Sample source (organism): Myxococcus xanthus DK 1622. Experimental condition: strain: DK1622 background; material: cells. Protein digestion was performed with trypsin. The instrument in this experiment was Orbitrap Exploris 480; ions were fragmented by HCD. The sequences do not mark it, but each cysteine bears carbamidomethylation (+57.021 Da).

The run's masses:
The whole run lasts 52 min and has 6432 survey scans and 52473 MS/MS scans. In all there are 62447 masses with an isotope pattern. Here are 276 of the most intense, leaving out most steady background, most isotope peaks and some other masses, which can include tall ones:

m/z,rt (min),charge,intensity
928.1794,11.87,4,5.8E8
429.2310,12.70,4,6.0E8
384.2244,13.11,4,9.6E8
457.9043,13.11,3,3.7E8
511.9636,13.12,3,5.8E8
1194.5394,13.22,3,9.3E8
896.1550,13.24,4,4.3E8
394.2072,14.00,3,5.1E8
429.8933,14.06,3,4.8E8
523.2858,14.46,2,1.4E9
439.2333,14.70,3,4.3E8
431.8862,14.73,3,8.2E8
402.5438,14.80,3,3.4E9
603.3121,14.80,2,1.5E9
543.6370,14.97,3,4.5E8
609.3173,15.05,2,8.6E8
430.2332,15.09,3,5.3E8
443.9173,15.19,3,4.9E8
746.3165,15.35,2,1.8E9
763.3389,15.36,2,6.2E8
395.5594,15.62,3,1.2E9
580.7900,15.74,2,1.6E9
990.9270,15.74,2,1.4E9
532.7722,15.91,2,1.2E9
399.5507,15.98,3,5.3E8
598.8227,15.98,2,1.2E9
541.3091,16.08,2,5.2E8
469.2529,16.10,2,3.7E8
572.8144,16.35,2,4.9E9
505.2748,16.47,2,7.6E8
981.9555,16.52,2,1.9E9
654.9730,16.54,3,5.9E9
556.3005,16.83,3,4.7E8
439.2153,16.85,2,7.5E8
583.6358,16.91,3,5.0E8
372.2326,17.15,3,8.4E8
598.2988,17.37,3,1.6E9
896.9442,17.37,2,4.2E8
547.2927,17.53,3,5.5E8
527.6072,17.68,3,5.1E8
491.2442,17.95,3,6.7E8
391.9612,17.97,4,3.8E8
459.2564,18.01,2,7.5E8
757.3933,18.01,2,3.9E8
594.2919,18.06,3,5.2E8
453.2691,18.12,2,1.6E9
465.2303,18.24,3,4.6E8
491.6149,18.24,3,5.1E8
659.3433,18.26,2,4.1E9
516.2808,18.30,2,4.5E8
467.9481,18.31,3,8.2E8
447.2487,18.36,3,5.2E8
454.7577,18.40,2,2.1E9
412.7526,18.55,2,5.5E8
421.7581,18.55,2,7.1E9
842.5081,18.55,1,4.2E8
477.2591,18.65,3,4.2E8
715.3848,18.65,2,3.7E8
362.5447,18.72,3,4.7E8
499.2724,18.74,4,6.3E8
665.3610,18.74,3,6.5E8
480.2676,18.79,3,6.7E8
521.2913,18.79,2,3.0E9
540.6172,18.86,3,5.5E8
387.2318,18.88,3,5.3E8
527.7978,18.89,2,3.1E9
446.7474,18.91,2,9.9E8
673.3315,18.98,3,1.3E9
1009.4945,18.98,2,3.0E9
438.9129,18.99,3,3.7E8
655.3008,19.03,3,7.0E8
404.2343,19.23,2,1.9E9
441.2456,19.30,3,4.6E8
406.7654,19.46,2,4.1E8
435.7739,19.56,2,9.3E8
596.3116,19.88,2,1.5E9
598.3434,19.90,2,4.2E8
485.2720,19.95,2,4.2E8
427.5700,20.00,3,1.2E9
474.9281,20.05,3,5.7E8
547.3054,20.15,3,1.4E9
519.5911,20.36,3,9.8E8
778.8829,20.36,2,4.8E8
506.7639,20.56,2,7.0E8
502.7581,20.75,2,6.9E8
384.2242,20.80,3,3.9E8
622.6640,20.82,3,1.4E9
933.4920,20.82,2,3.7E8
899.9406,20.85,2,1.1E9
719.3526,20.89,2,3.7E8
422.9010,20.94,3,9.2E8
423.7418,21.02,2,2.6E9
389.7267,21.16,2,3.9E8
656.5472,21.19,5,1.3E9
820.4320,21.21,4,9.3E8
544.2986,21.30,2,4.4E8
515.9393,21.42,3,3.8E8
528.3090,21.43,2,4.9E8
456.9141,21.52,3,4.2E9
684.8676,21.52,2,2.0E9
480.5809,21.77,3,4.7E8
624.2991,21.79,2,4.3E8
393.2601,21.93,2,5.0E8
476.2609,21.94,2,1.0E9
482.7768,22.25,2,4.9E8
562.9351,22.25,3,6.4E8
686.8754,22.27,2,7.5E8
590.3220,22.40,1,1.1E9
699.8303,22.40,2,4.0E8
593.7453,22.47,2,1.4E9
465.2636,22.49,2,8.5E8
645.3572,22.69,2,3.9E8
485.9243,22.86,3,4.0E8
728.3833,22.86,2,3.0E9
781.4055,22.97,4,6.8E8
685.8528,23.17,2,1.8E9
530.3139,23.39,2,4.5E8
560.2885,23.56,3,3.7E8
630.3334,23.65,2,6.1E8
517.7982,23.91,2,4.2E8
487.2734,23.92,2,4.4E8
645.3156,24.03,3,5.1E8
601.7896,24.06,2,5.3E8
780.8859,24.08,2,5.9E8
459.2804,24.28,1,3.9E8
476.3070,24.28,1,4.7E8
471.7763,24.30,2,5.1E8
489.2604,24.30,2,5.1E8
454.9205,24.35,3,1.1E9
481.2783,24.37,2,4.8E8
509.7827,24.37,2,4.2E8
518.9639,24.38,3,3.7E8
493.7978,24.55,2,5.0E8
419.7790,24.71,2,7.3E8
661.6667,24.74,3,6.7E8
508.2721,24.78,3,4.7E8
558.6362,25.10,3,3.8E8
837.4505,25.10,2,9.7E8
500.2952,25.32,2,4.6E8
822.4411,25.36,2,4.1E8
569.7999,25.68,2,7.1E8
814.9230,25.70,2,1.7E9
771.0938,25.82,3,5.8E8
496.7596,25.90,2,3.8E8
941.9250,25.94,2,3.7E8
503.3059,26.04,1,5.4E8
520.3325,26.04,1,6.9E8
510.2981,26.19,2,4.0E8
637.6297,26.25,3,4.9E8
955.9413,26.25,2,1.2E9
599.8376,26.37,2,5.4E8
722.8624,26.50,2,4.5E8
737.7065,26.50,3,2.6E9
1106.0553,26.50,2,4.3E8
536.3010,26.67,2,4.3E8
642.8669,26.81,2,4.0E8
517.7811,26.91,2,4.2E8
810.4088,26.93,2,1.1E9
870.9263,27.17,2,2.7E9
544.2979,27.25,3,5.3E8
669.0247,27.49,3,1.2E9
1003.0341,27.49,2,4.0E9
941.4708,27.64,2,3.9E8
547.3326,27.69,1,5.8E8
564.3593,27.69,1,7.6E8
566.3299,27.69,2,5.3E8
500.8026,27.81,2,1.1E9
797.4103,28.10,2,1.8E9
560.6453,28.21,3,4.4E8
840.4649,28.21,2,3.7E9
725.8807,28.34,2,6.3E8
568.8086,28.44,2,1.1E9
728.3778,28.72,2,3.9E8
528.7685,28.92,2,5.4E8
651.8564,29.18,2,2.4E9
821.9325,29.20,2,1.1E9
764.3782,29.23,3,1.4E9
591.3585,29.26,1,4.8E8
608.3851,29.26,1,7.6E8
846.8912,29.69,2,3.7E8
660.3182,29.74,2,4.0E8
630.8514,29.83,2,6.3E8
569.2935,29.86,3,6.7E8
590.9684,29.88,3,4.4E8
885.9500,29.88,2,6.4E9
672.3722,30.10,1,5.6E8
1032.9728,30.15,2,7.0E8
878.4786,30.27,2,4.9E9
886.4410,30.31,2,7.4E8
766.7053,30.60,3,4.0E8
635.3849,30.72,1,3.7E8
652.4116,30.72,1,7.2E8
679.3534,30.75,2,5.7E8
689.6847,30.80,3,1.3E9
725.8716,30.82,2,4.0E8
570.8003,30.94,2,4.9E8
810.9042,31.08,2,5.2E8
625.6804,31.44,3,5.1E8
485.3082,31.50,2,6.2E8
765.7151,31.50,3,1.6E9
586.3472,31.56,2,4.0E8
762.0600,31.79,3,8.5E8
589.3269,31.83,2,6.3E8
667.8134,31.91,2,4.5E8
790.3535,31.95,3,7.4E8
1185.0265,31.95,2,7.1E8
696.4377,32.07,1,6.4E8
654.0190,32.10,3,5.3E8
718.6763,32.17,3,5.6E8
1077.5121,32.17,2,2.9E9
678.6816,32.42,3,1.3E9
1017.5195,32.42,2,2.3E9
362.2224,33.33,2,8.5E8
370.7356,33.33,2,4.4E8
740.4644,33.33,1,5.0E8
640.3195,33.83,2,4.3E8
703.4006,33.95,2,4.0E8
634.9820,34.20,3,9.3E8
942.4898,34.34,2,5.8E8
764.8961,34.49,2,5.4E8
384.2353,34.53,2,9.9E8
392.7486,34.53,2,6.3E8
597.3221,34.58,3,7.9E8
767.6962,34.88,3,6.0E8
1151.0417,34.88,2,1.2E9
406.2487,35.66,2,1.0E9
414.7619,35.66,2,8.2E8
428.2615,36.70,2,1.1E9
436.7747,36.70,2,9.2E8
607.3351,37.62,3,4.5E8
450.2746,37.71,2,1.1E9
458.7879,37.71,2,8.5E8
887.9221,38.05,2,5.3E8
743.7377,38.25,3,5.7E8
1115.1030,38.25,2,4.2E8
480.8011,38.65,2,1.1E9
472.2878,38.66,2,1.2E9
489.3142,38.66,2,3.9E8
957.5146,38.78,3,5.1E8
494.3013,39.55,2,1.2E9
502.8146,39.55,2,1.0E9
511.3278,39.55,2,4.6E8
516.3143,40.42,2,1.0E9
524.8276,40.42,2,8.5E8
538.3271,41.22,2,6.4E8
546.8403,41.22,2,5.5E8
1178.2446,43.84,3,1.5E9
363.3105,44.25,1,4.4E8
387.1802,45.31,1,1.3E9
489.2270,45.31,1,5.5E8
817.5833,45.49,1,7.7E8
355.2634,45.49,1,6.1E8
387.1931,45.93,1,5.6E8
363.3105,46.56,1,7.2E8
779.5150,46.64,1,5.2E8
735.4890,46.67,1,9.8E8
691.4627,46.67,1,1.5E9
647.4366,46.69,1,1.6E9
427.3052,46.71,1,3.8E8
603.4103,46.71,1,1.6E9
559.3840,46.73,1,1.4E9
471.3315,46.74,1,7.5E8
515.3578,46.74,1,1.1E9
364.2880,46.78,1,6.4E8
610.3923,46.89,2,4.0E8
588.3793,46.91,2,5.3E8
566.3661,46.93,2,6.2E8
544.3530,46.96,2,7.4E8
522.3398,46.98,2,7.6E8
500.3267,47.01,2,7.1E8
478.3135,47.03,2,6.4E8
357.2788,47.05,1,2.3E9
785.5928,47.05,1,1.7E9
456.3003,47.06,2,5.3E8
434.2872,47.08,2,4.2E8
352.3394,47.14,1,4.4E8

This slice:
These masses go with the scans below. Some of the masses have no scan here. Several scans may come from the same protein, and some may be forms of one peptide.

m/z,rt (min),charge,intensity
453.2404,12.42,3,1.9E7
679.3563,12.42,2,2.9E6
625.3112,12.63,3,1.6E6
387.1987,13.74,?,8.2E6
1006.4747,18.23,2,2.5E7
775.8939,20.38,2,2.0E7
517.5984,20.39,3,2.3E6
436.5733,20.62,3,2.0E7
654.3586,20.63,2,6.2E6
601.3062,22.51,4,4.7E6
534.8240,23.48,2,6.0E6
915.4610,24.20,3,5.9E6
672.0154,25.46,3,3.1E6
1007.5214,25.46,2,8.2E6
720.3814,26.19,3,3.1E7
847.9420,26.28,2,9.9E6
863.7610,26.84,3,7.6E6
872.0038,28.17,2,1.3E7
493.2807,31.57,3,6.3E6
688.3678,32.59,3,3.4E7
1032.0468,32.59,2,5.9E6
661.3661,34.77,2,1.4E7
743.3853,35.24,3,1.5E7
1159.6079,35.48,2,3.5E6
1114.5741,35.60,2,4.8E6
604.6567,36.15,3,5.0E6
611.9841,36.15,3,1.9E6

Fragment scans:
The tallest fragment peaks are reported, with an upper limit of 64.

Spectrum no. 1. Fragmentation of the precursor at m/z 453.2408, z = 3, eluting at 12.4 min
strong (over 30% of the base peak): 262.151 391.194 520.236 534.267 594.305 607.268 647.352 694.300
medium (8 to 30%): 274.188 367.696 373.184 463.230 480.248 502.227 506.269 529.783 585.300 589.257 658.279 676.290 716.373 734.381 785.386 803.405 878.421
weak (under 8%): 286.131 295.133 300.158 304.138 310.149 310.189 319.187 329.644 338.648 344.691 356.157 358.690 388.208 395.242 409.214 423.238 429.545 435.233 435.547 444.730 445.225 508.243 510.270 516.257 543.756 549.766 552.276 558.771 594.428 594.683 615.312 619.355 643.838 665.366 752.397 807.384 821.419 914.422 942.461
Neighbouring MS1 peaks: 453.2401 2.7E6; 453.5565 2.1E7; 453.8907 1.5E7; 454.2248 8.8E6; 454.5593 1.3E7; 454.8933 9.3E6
Likeliest peptide: AVEVAAREEEVR
Match confidence: 0.99
Protein: Glycosyl transferase, group 1 (MXAN_2992, Q1D822)
What each peak is: y2 (274.188); b3 (300.158); y6^2 (409.214); y7^2 (444.730); y8^2 (480.248); y9^2 (529.783); y10-18^2 (585.300); y10^2 (594.305); y11^2 (643.838); y8-17 (942.461)

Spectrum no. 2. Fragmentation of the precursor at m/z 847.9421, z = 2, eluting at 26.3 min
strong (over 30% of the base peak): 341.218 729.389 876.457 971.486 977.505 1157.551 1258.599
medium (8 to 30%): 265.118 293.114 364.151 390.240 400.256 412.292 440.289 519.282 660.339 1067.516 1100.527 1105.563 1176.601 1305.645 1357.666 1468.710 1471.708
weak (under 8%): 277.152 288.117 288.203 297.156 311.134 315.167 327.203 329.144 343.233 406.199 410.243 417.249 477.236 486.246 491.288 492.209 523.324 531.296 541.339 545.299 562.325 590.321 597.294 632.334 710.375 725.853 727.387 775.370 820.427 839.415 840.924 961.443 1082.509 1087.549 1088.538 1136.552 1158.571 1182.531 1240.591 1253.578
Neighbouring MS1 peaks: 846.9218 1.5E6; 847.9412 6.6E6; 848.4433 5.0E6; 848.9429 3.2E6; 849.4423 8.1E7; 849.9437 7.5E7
Likeliest peptide: LIYEAQTFPSQELR
Match confidence: 0.99
Protein: Glycosyl transferase, group 1 (MXAN_2992, Q1D822)
What each peak is: y2 (288.203); internal-EAQ-18 (311.134); internal-EAQ (329.144); internal-YEA (364.151); b3 (390.240); internal-IYE (406.199); y3 (417.249); internal-IYEA (477.236); a4 (491.288); internal-YEAQ (492.209); b4 (519.282); y4 (545.299); a5 (562.325); b5 (590.321); y5 (632.334); y12-18^2 (725.853); y6 (729.389); y7 (876.457); y8 (977.505); y9-18 (1087.549); y9-17 (1088.538); y9 (1105.563); y10 (1176.601); y11 (1305.645); y12 (1468.710)

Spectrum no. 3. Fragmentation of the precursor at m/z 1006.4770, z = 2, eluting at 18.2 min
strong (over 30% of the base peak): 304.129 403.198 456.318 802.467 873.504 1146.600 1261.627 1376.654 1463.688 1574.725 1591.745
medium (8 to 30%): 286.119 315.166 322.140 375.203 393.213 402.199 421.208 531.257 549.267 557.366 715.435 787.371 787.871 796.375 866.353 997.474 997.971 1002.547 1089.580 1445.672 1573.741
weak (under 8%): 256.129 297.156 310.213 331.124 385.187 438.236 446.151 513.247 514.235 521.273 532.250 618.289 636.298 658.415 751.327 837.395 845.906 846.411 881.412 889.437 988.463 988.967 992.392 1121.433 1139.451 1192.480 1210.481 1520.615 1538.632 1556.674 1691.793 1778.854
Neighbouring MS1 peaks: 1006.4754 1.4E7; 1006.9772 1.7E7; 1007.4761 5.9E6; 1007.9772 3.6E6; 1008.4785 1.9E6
Likeliest peptide: FSSVQSDDGSEASGTTPIVK
Match confidence: 0.99
Protein: Glycosyl transferase, group 1 (MXAN_2992, Q1D822)
What each peak is: internal-SVQ-18 (297.156); b3-18 (304.129); internal-PIV (310.213); internal-SVQ (315.166); b3 (322.140); internal-QSD (331.124); a4 (393.213); internal-SSVQ (402.199); b4-18 (403.198); b4 (421.208); internal-QSDD (446.151); y4 (456.318); a5 (521.273); b5-18 (531.257); b5 (549.267); y5 (557.366); b6-18 (618.289); b6 (636.298); y6 (658.415); y7 (715.435); b7 (751.327); y16-18^2 (787.371); y16-18^2 M+1 (787.871); y16^2 (796.375); y8 (802.467); y17-17^2 (837.395); y17^2 (845.906); y17^2 M+1 (846.411); b8 (866.353); y9 (873.504); b10-18 (992.392); prec-18^2 (997.474); prec-17^2 (997.971); y10 (1002.547); y11 (1089.580); b11-18 (1121.433); b11 (1139.451); y12 (1146.600); b12-18 (1192.480); b12 (1210.481); y13 (1261.627); y14 (1376.654); y15-18 (1445.672); y15 (1463.688); b16-18 (1538.632); y16-18 (1573.741); y16-17 (1574.725); y16 (1591.745)

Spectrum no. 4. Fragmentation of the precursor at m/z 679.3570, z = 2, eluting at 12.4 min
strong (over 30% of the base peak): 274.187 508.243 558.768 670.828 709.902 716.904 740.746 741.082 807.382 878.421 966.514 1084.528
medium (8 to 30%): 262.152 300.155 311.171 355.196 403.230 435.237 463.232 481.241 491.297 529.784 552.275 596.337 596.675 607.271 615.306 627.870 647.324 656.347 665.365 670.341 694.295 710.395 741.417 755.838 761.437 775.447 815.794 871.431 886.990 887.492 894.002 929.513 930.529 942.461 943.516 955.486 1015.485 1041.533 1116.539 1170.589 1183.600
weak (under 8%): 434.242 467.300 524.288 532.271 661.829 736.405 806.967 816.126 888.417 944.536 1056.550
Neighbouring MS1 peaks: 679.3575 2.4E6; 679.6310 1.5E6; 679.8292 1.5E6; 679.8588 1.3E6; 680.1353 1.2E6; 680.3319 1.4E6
The same neutral mass as scan 1, at another charge and at about the same time. The peaks in common include scan 1's b3, y2 and y9^2.
Likeliest peptide: AVEVAAREEEVR
Match confidence: 0.90
Protein: Glycosyl transferase, group 1 (MXAN_2992, Q1D822)
What each peak is: y2 (274.187); b3 (300.155); y3 (403.230); y9^2 (529.784); y4 (532.271); y7-17 (871.431); y8-17 (942.461); b9 (955.486); y9-17 (1041.533); b10 (1084.528); b11 (1183.600)
Probable co-eluting peptide: ELTHALSSEESR [z=2] - y2 (262.152); b4 (481.241); b5 (552.275); y5 (607.271); b6 (665.365); y7 (807.382); y8 (878.421); y9 (1015.485)

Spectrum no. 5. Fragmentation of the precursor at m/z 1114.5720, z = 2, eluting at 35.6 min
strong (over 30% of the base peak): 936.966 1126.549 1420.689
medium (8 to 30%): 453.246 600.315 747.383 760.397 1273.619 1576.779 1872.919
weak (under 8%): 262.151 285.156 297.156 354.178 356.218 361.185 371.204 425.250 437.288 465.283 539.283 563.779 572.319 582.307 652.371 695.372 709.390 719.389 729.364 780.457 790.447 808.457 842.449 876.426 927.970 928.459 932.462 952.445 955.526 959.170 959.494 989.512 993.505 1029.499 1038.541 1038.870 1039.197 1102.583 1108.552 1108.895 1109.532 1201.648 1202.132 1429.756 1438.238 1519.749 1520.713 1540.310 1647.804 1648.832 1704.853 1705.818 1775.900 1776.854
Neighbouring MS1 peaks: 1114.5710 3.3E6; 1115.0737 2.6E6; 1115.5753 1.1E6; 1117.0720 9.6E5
Likeliest peptide: ELIPAGAGVFFPPGDSQALADR
Match confidence: 0.99
Protein: Glycosyl transferase, group 1 (MXAN_2992, Q1D822)
What each peak is: internal-GAGV (285.156); internal-PAGA (297.156); internal-PAGAG (354.178); b3 (356.218); y3 (361.185); internal-PAGAGV (453.246); y11^2 (563.779); b7 (652.371); b8 (709.390); y7 (760.397); a9 (780.457); b9-18 (790.447); b9 (808.457); y19-18^2 (927.970); y19-17^2 (928.459); y19^2 (936.966); b10 (955.526); y20^2 (993.505); y10 (1029.499); y11-18 (1108.552); y11-17 (1109.532); y11 (1126.549); y12 (1273.619); y13 (1420.689); y14 (1519.749); y15 (1576.779); y16 (1647.804); y17 (1704.853); y19 (1872.919)

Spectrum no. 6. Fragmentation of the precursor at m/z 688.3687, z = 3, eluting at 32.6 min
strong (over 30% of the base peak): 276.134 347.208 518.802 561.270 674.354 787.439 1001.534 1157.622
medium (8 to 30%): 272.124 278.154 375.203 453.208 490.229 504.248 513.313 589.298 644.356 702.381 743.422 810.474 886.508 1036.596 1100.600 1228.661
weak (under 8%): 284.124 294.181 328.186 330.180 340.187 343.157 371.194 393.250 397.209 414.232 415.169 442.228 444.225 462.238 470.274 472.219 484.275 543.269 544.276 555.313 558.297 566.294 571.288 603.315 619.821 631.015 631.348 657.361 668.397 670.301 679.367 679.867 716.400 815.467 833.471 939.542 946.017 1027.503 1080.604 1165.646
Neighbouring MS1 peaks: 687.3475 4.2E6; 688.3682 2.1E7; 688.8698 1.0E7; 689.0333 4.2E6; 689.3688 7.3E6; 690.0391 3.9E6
Likeliest peptide: TELETNPIEPPVVMGAPLR
Match confidence: 0.90
Protein: Glycosyl transferase, group 1 (MXAN_2992, Q1D822)
What each peak is: internal-PPV (294.181); internal-PIE (340.187); internal-PPVV (393.250); y9^2 (470.274); y5 (513.313); y10^2 (518.802); y12-17^2 (631.348); y6 (644.356); b6-18 (670.301); y7 (743.422); y9 (939.542); b9 (1027.503); y10 (1036.596); y11 (1165.646)

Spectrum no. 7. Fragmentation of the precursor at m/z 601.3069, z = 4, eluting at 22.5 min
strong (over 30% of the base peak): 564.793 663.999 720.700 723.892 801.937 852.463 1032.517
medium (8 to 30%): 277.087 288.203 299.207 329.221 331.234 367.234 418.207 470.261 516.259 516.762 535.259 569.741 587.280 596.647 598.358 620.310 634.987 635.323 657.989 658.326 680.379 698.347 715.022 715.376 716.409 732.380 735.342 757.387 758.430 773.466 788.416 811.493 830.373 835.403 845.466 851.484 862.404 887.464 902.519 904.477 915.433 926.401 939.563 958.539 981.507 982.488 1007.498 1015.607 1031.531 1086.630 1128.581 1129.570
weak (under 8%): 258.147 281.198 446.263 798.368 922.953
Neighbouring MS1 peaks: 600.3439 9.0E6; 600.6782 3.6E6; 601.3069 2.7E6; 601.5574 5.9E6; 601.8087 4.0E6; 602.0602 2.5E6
Likeliest peptide: ELGLSDRVEFQPPVHHDDLAK
Match confidence: 0.99
Protein: Glycosyl transferase, group 1 (MXAN_2992, Q1D822)
What each peak is: y3 (331.234); y7^2 (418.207); y4 (446.263); y10^2 (564.793); y15^3 (596.647); y11-17^2 (620.310); y16^3 (634.987); y16^3 M+1 (635.323); y17^3 (663.999); y6 (698.347); y19^3 (720.700); y7 (835.403); b8-18 (852.463); b9-18 (981.507); b9-17 (982.488); y9 (1031.531); y10 (1128.581)
Probable co-eluting peptide: VTGVSCLFGGVKPPEKK [z=3] - b3 (258.147); y5 (598.358); y9 (939.563); y10 (1086.630)

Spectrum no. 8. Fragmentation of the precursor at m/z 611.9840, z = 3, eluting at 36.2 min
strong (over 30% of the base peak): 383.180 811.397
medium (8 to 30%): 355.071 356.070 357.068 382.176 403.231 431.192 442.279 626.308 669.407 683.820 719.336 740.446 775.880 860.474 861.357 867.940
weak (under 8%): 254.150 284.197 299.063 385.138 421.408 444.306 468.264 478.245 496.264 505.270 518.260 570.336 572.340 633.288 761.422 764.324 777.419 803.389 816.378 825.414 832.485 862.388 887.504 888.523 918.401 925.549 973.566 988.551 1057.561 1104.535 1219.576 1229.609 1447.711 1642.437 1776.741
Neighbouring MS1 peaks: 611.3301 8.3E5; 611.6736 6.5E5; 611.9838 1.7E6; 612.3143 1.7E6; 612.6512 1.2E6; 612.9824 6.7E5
Likeliest peptide: VLALADVGVLPMDDVER and a sodium ion in place of a proton (+21.982 Da), position not fixed by the fragments
Match confidence: 0.90
Protein: Glycosyl transferase, group 1 (MXAN_2992, Q1D822)
What each peak is: b3 (284.197); y3 (403.231); y7^2 (431.192); y4 (518.260); y5 (633.288); y12^2 (683.820); y13^2 (719.336); b8 (761.422); y6 (764.324); y14^2 (775.880); y15^2 (811.397); a9 (832.485); b9 (860.474); y16^2 (867.940); b10 (973.566); y11 (1229.609)

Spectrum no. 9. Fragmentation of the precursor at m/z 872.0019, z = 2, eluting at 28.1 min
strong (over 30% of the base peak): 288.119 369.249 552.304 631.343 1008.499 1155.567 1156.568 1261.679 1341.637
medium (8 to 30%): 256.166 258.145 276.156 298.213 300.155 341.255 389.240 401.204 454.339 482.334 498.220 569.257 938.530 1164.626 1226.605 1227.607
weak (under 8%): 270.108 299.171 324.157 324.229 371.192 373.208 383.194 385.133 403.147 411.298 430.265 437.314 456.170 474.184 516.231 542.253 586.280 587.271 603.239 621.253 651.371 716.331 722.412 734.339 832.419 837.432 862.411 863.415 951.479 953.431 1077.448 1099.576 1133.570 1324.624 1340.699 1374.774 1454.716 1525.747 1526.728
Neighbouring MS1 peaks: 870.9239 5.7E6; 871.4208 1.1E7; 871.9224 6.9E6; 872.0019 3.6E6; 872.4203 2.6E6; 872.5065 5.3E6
Likeliest peptide: LAALLPPEPAPTAAPVSK
Match confidence: 0.90
Protein: Glycosyl transferase, group 1 (MXAN_2992, Q1D822)
What each peak is: b3 (256.166); internal-ALL (298.213); internal-PPE (324.157); internal-LLP (324.229); a4 (341.255); b4 (369.249); y4 (430.265); a5 (454.339); b5 (482.334); y13^2 (631.343); y10 (938.530); y12 (1164.626); y13 (1261.679); y14 (1374.774)
Probable co-eluting peptide: SEALNAFGNDAVYIEK [z=2] - y2 (276.156); b3 (288.119); y3 (389.240); b4 (401.204); y4 (552.304); b6 (586.280); y5 (651.371); y6 (722.412); y7 (837.432); y8 (951.479); y9 (1008.499); y10 (1155.567); y11 (1226.605)

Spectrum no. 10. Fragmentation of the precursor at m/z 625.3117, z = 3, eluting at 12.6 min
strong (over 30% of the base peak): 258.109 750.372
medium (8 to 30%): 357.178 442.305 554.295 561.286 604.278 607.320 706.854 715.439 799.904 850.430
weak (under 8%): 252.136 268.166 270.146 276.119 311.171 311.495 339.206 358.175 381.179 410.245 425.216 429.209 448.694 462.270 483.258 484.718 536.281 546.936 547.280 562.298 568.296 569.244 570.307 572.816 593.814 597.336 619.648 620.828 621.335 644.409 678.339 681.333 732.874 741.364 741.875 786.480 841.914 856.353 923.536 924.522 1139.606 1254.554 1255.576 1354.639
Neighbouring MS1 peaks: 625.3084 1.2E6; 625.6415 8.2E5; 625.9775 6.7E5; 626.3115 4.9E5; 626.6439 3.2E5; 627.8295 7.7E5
Likeliest peptide: SSTVSGDTSEHAATTPVVK
Match confidence: 0.99
Protein: Glycosyl transferase, group 1 (MXAN_2992, Q1D822)
What each peak is: b3-18 (258.109); b3 (276.119); b4-18 (357.178); y4 (442.305); y9^2 (462.270); y11^2 (570.307); y12^2 (620.828); y12^2 M+1 (621.335); y6 (644.409); y13^2 (678.339); y14^2 (706.854); y7 (715.439); y15-18^2 (741.364); y15^2 (750.372); y8 (786.480); y16^2 (799.904); y17-17^2 (841.914); y17^2 (850.430); y9 (923.536); y11 (1139.606)

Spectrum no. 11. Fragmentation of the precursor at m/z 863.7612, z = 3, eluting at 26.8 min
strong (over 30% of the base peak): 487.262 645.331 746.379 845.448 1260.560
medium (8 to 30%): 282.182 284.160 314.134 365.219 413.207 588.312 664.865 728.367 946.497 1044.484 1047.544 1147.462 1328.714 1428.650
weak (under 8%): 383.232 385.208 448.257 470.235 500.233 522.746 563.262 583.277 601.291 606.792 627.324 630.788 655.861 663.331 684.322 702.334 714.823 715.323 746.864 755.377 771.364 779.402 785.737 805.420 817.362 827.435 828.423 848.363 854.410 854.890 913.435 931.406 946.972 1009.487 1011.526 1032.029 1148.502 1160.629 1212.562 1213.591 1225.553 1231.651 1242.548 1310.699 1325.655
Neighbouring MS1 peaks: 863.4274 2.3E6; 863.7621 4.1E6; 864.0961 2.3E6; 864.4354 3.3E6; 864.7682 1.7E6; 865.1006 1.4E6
Likeliest peptide: SEPVSTTSEDNLPALTTVTGTPTNR at M+1
Match confidence: 0.99
Protein: Glycosyl transferase, group 1 (MXAN_2992, Q1D822)
What each peak is: internal-LPA (282.182); internal-PVS (284.160); b3 (314.134); internal-PALT (383.232); a4 (385.208); b4 (413.207); y4-17 (470.235); y4 (487.262); b5 (500.233); b6-18 (583.277); y5 (588.312); b6 (601.291); y6-18 (627.324); y6 (645.331); y13-18^2 (655.861); y13^2 (664.865); b7-18 (684.322); b7 (702.334); y7-18 (728.367); y7 (746.379); y8-18 (827.435); y8-17 (828.423); y8 (845.448); y9 (946.497); y10 (1047.544); b11 (1147.462); y11 (1160.629); y12 (1231.651); b12-18 (1242.548); b12 (1260.560); y13-18 (1310.699); y13 (1328.714); b14 (1428.650)

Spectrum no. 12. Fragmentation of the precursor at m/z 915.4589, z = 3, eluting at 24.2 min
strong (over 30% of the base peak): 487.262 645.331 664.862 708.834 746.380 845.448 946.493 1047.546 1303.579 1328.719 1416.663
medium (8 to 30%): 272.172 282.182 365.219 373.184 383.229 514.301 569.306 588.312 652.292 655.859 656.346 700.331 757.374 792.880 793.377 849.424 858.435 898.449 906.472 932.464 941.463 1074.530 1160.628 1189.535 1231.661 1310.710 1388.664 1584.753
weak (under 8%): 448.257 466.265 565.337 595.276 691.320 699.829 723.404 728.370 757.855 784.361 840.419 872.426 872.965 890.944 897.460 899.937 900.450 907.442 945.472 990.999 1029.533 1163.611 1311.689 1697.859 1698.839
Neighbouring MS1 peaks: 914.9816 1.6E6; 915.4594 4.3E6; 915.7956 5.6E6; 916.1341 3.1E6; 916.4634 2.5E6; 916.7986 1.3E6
Likeliest peptide: RSEPVSTTSEDNLPALTTVTGTPTNR
Match confidence: 0.99
Protein: Glycosyl transferase, group 1 (MXAN_2992, Q1D822)
What each peak is: internal-LPA (282.182); b3 (373.184); internal-PALT (383.229); y4 (487.262); b5 (569.306); y5 (588.312); b11^2 (595.276); y6 (645.331); b12^2 (652.292); y13-18^2 (655.859); y13^2 (664.862); b13-18^2 (699.829); b13-18^2 M+1 (700.331); b13^2 (708.834); y7-18 (728.370); y7 (746.380); b15-17^2 (784.361); b15^2 (792.880); b15^2 M+1 (793.377); b8-18 (840.419); y8 (845.448); b16^2 (849.424); b8 (858.435); b17-18^2 (890.944); b17^2 (899.937); b18-18^2 (941.463); b9 (945.472); y9 (946.493); b19-18^2 (990.999); y10-18 (1029.533); y10 (1047.546); y11 (1160.628); b11 (1189.535); y12 (1231.661); b12 (1303.579); y13-18 (1310.710); y13-17 (1311.689); y13 (1328.719); a13 (1388.664); b13 (1416.663); b15 (1584.753)

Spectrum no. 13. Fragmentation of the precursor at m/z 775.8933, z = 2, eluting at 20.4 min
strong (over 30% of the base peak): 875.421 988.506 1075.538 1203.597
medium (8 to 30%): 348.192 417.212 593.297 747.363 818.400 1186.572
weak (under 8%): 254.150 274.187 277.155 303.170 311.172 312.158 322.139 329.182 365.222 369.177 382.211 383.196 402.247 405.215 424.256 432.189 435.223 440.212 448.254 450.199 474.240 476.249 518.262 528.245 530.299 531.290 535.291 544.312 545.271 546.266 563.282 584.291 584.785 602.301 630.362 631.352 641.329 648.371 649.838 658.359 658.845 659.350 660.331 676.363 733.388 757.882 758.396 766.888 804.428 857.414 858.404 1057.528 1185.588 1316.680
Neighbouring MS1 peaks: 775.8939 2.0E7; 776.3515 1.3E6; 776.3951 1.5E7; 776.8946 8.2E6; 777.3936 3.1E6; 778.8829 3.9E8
Likeliest peptide: AYIQSLGASEEQVR
Match confidence: 0.99
Protein: Glycosyl transferase, group 1 (MXAN_2992, Q1D822)
What each peak is: y2 (274.187); internal-YI (277.155); internal-IQS-18 (311.172); internal-IQS (329.182); b3 (348.192); y3 (402.247); internal-YIQ (405.215); a4 (448.254); b4 (476.249); y4 (531.290); a5 (535.291); b5-18 (545.271); b5 (563.282); y11-18^2 (593.297); y11^2 (602.301); a6 (648.371); y12-18^2 (649.838); b6-18 (658.359); y12^2 (658.845); y12^2 M+1 (659.350); y5 (660.331); b6 (676.363); b7 (733.388); y6 (747.363); prec-18^2 (766.888); b8 (804.428); y7 (818.400); y8-18 (857.414); y8 (875.421); y9 (988.506); y10-18 (1057.528); y10 (1075.538); y11-18 (1185.588); y11-17 (1186.572); y11 (1203.597); y12 (1316.680)

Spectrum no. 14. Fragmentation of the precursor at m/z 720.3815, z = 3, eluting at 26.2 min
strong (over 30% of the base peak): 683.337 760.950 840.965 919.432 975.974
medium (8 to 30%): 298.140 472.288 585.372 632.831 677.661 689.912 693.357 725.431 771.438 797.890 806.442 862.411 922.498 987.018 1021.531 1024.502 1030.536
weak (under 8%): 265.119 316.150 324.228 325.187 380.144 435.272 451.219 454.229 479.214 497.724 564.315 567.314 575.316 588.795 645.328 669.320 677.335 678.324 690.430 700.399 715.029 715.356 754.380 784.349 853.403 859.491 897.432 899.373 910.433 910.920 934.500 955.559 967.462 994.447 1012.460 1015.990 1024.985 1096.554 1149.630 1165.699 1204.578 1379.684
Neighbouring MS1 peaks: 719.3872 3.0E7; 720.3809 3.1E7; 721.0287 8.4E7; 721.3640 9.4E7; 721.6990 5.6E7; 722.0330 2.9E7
Likeliest peptide: VSEYCAAGRPIIAADLPVTR
Match confidence: 0.99
Protein: Glycosyl transferase, group 1 (MXAN_2992, Q1D822)
What each peak is: b3-18 (298.140); b3 (316.150); internal-SEY (380.144); a4 (451.219); y4 (472.288); b4 (479.214); b9^2 (497.724); y5 (585.372); y13^2 (689.912); y6 (700.399); y14^2 (725.431); y15^2 (760.950); y7 (771.438); y16^2 (840.965); y17^2 (922.498); y9 (955.559); y18^2 (987.018); b9 (994.447); y19-18^2 (1021.531); y19^2 (1030.536); y11 (1165.699); b11 (1204.578)
Probable co-eluting peptide: IPLNESQDDKSQIEEFIR [z=3] - b3 (324.228); y3 (435.272); y4 (564.315); b5 (567.314); y5 (693.357); y6 (806.442); b8 (897.432); y7 (934.500); b9 (1012.460); y9 (1149.630); y11 (1379.684)

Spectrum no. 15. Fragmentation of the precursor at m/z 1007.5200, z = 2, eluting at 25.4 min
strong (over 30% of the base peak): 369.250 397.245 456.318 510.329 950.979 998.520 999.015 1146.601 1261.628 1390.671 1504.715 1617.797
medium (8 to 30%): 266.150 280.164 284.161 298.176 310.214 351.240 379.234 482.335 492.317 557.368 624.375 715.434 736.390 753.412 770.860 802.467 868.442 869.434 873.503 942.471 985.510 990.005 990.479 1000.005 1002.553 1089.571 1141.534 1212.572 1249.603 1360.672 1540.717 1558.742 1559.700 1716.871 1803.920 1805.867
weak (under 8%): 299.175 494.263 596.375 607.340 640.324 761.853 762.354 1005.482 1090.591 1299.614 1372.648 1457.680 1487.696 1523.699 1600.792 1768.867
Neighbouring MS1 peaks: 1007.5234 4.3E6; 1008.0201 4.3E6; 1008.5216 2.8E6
Likeliest peptide: LPSVLNEDGSEASGTTPIVK
Match confidence: 0.99
Protein: Glycosyl transferase, group 1 (MXAN_2992, Q1D822)
What each peak is: internal-PSV-18 (266.150); b3-18 (280.164); internal-PSV (284.161); b3 (298.176); internal-PIV (310.214); a4 (369.250); b4-18 (379.234); b4 (397.245); y4 (456.318); a5 (482.335); b5-18 (492.317); b5 (510.329); y5 (557.368); a6 (596.375); b6-17 (607.340); b6 (624.375); y7 (715.434); b7-17 (736.390); b7 (753.412); y8 (802.467); b8 (868.442); y9 (873.503); y19-17^2 (942.471); y19^2 (950.979); y10-17 (985.510); prec-18^2 (998.520); prec-17^2 (999.015); y10 (1002.553); y11 (1089.571); b11 (1141.534); y12 (1146.601); b12 (1212.572); y13 (1261.628); b13 (1299.614); y14-18 (1372.648); y14 (1390.671); b15 (1457.680); y15-17 (1487.696); y15 (1504.715); b16-18 (1540.717); b16 (1558.742); y16-17 (1600.792); y16 (1617.797); y17 (1716.871); b18 (1768.867); y18 (1803.920)

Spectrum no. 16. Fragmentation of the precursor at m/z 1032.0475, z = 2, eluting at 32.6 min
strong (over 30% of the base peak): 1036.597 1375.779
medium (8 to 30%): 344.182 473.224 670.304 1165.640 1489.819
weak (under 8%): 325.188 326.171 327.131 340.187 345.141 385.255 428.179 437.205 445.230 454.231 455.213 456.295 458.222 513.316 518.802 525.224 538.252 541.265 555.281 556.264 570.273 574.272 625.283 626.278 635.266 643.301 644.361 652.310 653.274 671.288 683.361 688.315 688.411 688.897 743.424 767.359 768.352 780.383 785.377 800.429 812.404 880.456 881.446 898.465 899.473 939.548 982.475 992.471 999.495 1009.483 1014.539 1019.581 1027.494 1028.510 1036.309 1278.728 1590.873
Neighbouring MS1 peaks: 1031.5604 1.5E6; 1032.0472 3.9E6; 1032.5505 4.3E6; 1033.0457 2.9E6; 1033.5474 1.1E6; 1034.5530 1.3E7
Same neutral mass as scan 6, at another charge and at about the same time. Shared peaks include that scan's b9, y5, y6, y7, y9, y10, y10^2 and y11.
Likeliest peptide: TELETNPIEPPVVMGAPLR
Match confidence: 0.99
Protein: Glycosyl transferase, group 1 (MXAN_2992, Q1D822)
What each peak is: internal-NPI (325.188); b3-18 (326.171); internal-ETN-18 (327.131); internal-PIE (340.187); b3 (344.182); internal-ETN (345.141); y3 (385.255); a4 (445.230); internal-NPIE (454.231); b4-18 (455.213); y4 (456.295); internal-LETN (458.222); b4 (473.224); y5 (513.316); y10^2 (518.802); b5-18 (556.264); b5 (574.272); y6 (644.361); b6-18 (670.304); b6-17 (671.288); b6 (688.315); y7 (743.424); b7-18 (767.359); b7 (785.377); y9 (939.548); a9 (999.495); b9-18 (1009.483); y10-17 (1019.581); b9 (1027.494); y10 (1036.597); y11 (1165.640); y12 (1278.728); y13 (1375.779); y14 (1489.819); y15 (1590.873)

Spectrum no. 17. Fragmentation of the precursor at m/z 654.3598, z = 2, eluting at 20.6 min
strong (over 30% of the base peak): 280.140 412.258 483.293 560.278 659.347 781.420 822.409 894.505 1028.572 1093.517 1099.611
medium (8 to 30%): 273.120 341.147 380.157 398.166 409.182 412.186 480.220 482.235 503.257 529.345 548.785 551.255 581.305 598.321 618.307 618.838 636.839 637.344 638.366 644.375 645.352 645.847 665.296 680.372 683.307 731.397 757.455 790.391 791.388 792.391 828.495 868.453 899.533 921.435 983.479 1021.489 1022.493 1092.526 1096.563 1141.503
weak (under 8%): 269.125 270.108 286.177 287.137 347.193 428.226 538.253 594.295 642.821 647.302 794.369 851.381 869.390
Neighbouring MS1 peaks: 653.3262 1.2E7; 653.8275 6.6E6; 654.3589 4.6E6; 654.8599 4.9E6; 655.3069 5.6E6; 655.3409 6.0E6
Likeliest peptide: AHAEAALDAGLIR
Match confidence: 0.99
Protein: Glycosyl transferase, group 1 (MXAN_2992, Q1D822)
What each peak is: b3 (280.140); b4 (409.182); b5 (480.220); y5 (529.345); b6 (551.255); y12^2 (618.838); y6 (644.375); prec-18^2 (645.352); prec-17^2 (645.847); y7 (757.455); y8 (828.495); y9 (899.533); y10 (1028.572); y11 (1099.611)
Probable co-eluting peptide: NAHSATTWSGQYVGGAEAR [z=3] - y5 (503.257); y6 (560.278); y7 (659.347); b7 (683.307); y8 (822.409); b8 (869.390); b11 (1141.503)

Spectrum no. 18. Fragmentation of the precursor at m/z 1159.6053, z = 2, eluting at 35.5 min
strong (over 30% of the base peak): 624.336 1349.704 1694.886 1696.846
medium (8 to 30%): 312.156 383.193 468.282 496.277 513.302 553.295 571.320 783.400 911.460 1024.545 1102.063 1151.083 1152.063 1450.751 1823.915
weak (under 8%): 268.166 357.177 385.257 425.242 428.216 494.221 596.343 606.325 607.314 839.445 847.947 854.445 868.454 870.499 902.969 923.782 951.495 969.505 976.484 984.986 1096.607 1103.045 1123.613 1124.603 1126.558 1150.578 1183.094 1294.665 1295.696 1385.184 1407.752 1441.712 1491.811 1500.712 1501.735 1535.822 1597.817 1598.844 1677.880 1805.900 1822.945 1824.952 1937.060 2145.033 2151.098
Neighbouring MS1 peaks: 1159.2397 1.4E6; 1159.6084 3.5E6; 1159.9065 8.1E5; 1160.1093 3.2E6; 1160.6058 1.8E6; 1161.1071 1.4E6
Likeliest peptide: APVDLQPFTPEVLGAPDGEPLR
Match confidence: 0.98
Protein: Glycosyl transferase, group 1 (MXAN_2992, Q1D822)
What each peak is: b3 (268.166); internal-PVD (312.156); internal-DLQ (357.177); b4 (383.193); y3 (385.257); internal-PVDL (425.242); a5 (468.282); b5 (496.277); internal-PVDLQ (553.295); y5 (571.320); a6 (596.343); b6-18 (606.325); b6-17 (607.314); b6 (624.336); y7 (783.400); y16^2 (847.947); y8 (854.445); b8 (868.454); y17-18^2 (902.969); y9 (911.460); b9-18 (951.495); b9 (969.505); y10 (1024.545); y11 (1123.613); prec-17^2 (1151.083); b12 (1294.665); y13 (1349.704); b13 (1407.752); y14 (1450.751); b15 (1535.822); y15 (1597.817); y16 (1694.886); y17-17 (1805.900); y17 (1822.945)

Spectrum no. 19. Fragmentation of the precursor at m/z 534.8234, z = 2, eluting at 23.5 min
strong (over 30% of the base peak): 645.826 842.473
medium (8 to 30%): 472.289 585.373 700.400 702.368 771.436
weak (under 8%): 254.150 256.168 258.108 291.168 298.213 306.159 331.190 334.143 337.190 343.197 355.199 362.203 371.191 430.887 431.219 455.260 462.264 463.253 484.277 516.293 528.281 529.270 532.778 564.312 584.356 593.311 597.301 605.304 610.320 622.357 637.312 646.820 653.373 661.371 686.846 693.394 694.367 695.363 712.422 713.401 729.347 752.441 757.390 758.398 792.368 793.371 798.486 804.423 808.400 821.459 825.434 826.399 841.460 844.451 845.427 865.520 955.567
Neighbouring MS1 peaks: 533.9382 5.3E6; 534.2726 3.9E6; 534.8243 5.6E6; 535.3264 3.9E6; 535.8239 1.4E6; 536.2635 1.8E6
Compared with scan 14, this peptide measures about 1090.49 Da lighter. Shared peaks include scan 14's y4, y5, y6, y7 and y9.
Likeliest peptide: IIAADLPVTR
Match confidence: 0.99
Protein: Glycosyl transferase, group 1 (MXAN_2992, Q1D822)
What each peak is: internal-IAA (256.168); internal-AAD (258.108); b3 (298.213); internal-IAAD (371.191); y4-17 (455.260); y4 (472.289); b5 (484.277); y5 (585.373); y6 (700.400); y7 (771.436); y8 (842.473); y9 (955.567)

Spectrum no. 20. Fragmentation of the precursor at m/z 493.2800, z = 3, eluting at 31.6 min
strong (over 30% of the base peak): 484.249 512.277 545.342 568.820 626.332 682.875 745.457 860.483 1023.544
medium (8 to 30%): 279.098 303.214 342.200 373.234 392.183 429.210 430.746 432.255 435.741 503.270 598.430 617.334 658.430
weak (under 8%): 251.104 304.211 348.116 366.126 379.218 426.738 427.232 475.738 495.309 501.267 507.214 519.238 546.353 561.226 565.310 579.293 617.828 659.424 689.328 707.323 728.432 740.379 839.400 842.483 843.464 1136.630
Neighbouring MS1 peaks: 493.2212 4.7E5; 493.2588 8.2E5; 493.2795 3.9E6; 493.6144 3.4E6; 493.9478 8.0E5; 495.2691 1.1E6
Likeliest peptide: LLDLYDSLLEKR
Match confidence: 0.99
Protein: Glycosyl transferase, group 1 (MXAN_2992, Q1D822)
What each peak is: internal-YD-28 (251.104); internal-YD (279.098); y2 (303.214); b3 (342.200); y6^2 (373.234); internal-DLY (392.183); y7^2 (430.746); y3 (432.255); y8-18^2 (503.270); y8^2 (512.277); y4 (545.342); y9^2 (568.820); y10-18^2 (617.334); y10^2 (626.332); y5 (658.430); y11^2 (682.875); y6-17 (728.432); y6 (745.457); y7-18 (842.483); y7-17 (843.464); y7 (860.483); y8 (1023.544); y9 (1136.630)

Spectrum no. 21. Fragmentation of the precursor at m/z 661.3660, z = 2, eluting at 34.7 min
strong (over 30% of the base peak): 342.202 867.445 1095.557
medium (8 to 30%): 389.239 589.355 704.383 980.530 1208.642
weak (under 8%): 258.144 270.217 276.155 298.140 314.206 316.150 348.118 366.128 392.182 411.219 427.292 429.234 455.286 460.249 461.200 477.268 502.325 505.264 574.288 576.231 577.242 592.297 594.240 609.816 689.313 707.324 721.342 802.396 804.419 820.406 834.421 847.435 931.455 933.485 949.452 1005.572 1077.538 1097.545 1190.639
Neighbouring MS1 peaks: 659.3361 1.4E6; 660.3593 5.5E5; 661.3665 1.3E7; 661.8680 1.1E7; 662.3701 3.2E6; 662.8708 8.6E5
Relative to scan 20, the neutral mass is about 156.10 Da lighter. The peaks in common include that scan's b3. Shifted by that mass: that scan's y3 to 276.155 (y2 here), y4 to 389.239 (y3 here), y5 to 502.325 (y4 here), y6 to 589.355 (y5 here), y7 to 704.383 (y6 here).
Likeliest peptide: LLDLYDSLLEK
Match confidence: 0.99
Protein: Glycosyl transferase, group 1 (MXAN_2992, Q1D822)
What each peak is: y2-18 (258.144); y2 (276.155); internal-DSL-18 (298.140); a3 (314.206); internal-DSL (316.150); b3 (342.202); internal-YDS-18 (348.118); internal-YDS (366.128); y3 (389.239); internal-DLY (392.182); a4 (427.292); internal-DSLL (429.234); b4 (455.286); y4 (502.325); internal-LDLY (505.264); y5 (589.355); y6 (704.383); b7-18 (802.396); b7 (820.406); y7 (867.445); b8 (933.485); y8 (980.530); y9-18 (1077.538); y9 (1095.557); y10-18 (1190.639); y10 (1208.642)

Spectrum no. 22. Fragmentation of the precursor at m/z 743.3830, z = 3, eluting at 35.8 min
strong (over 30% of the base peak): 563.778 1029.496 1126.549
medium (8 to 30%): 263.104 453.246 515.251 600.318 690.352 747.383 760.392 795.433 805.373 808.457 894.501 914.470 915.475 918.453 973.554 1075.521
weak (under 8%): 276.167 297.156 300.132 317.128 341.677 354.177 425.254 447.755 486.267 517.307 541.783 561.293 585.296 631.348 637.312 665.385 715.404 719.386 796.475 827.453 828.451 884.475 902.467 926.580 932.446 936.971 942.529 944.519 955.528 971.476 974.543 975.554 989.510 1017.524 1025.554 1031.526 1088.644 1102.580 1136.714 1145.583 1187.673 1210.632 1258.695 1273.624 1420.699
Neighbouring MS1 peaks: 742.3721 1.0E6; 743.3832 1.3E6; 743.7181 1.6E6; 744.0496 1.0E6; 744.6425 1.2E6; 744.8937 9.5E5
Same neutral mass as scan 5, in a different charge state and at about the same time. The peaks in common include scan 5's b10, y7, y10, y11, y11^2, y12, y13 and y19^2.
Likeliest peptide: ELIPAGAGVFFPPGDSQALADR
Match confidence: 0.90
Protein: Glycosyl transferase, group 1 (MXAN_2992, Q1D822)
What each peak is: internal-PAGA (297.156); internal-PAGAG (354.177); internal-PAGAGV (453.246); y10^2 (515.251); y11^2 (563.778); y12^2 (637.312); y7 (760.392); b9 (808.457); y9 (932.446); y19^2 (936.971); b10 (955.528); y10 (1029.496); b11 (1102.580); y11 (1126.549); y12 (1273.624); y13 (1420.699)
Probable co-eluting peptide: AREDLPLVMGQVLDEGLDTR [z=3] - y2 (276.167); b5 (585.296); b7 (795.433); y7 (805.373); b8 (894.501); y8 (918.453); y9 (1017.524); y10 (1145.583); b11 (1210.632)

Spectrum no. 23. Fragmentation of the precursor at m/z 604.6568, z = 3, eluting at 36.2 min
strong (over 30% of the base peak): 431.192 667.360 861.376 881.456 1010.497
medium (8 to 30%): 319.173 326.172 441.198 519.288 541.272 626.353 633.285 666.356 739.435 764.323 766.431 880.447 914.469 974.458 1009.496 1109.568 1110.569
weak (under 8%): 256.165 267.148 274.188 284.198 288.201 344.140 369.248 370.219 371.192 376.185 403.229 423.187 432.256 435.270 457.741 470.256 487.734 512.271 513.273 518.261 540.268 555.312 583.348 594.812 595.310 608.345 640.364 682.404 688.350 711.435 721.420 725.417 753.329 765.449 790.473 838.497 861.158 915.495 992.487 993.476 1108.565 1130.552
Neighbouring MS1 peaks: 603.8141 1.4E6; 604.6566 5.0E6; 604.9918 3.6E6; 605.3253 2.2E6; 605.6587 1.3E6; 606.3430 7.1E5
Relative to scan 8, the neutral mass is about 21.98 Da lighter. Recurring here: scan 8's b3, y3, y4, y5, y6 and y7^2. Moved by the same mass: scan 8's b8 to 739.435, b9 to 838.497.
Likeliest peptide: VLALADVGVLPMDDVER
Match confidence: 0.99
Protein: Glycosyl transferase, group 1 (MXAN_2992, Q1D822)
What each peak is: internal-ALA (256.165); b3 (284.198); internal-LALA (369.248); internal-ALAD (371.192); y3 (403.229); y7^2 (431.192); y8^2 (487.734); y4 (518.261); b6 (583.348); y5 (633.285); b7 (682.404); a8 (711.435); b8-18 (721.420); b8 (739.435); y6 (764.323); b9 (838.497); y7 (861.376); y8 (974.458); y10 (1130.552)

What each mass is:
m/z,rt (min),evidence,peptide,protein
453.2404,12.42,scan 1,AVEVAAREEEVR,"Glycosyl transferase, group 1 (Q1D822)"
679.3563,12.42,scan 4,AVEVAAREEEVR,"Glycosyl transferase, group 1 (Q1D822)"
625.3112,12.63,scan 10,SSTVSGDTSEHAATTPVVK,"Glycosyl transferase, group 1 (Q1D822)"
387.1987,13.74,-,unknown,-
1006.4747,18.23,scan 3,FSSVQSDDGSEASGTTPIVK,"Glycosyl transferase, group 1 (Q1D822)"
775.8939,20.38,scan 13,AYIQSLGASEEQVR,"Glycosyl transferase, group 1 (Q1D822)"
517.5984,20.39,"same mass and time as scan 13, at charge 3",AYIQSLGASEEQVR,"Glycosyl transferase, group 1 (Q1D822)"
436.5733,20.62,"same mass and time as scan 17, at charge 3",AHAEAALDAGLIR,"Glycosyl transferase, group 1 (Q1D822)"
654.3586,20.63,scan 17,AHAEAALDAGLIR,"Glycosyl transferase, group 1 (Q1D822)"
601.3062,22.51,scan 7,ELGLSDRVEFQPPVHHDDLAK,"Glycosyl transferase, group 1 (Q1D822)"
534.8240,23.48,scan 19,IIAADLPVTR,"Glycosyl transferase, group 1 (Q1D822)"
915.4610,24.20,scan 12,RSEPVSTTSEDNLPALTTVTGTPTNR,"Glycosyl transferase, group 1 (Q1D822)"
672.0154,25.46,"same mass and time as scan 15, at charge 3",LPSVLNEDGSEASGTTPIVK,"Glycosyl transferase, group 1 (Q1D822)"
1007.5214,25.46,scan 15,LPSVLNEDGSEASGTTPIVK,"Glycosyl transferase, group 1 (Q1D822)"
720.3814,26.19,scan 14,VSEYCAAGRPIIAADLPVTR,"Glycosyl transferase, group 1 (Q1D822)"
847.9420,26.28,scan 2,LIYEAQTFPSQELR,"Glycosyl transferase, group 1 (Q1D822)"
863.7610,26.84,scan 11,SEPVSTTSEDNLPALTTVTGTPTNR at M+1,"Glycosyl transferase, group 1 (Q1D822)"
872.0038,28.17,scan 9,LAALLPPEPAPTAAPVSK,"Glycosyl transferase, group 1 (Q1D822)"
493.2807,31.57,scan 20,LLDLYDSLLEKR,"Glycosyl transferase, group 1 (Q1D822)"
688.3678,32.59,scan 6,TELETNPIEPPVVMGAPLR,"Glycosyl transferase, group 1 (Q1D822)"
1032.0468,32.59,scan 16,TELETNPIEPPVVMGAPLR,"Glycosyl transferase, group 1 (Q1D822)"
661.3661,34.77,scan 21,LLDLYDSLLEK,"Glycosyl transferase, group 1 (Q1D822)"
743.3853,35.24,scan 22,ELIPAGAGVFFPPGDSQALADR,"Glycosyl transferase, group 1 (Q1D822)"
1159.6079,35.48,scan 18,APVDLQPFTPEVLGAPDGEPLR,"Glycosyl transferase, group 1 (Q1D822)"
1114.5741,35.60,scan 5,ELIPAGAGVFFPPGDSQALADR,"Glycosyl transferase, group 1 (Q1D822)"
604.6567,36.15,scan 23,VLALADVGVLPMDDVER,"Glycosyl transferase, group 1 (Q1D822)"
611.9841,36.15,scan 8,VLALADVGVLPMDDVER with a sodium ion in place of a proton (+21.982 Da) (unlocalised),"Glycosyl transferase, group 1 (Q1D822)"

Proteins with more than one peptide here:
- Scans 1, 2, 3, 4, 5, 6, 7, 8, 9, 10, 11, 12, 13, 14, 15, 16, 17, 18, 19, 20, 21, 22 and 23: 19 peptides of Glycosyl transferase, group 1 (MXAN_2992, Q1D822). These scans cover residues 75-88, 127-140, 144-165, 184-195, 216-253, 264-305, 325-337, 340-394, 434-452, 531-549, 557-576 and 584-603 of its 1030 residues.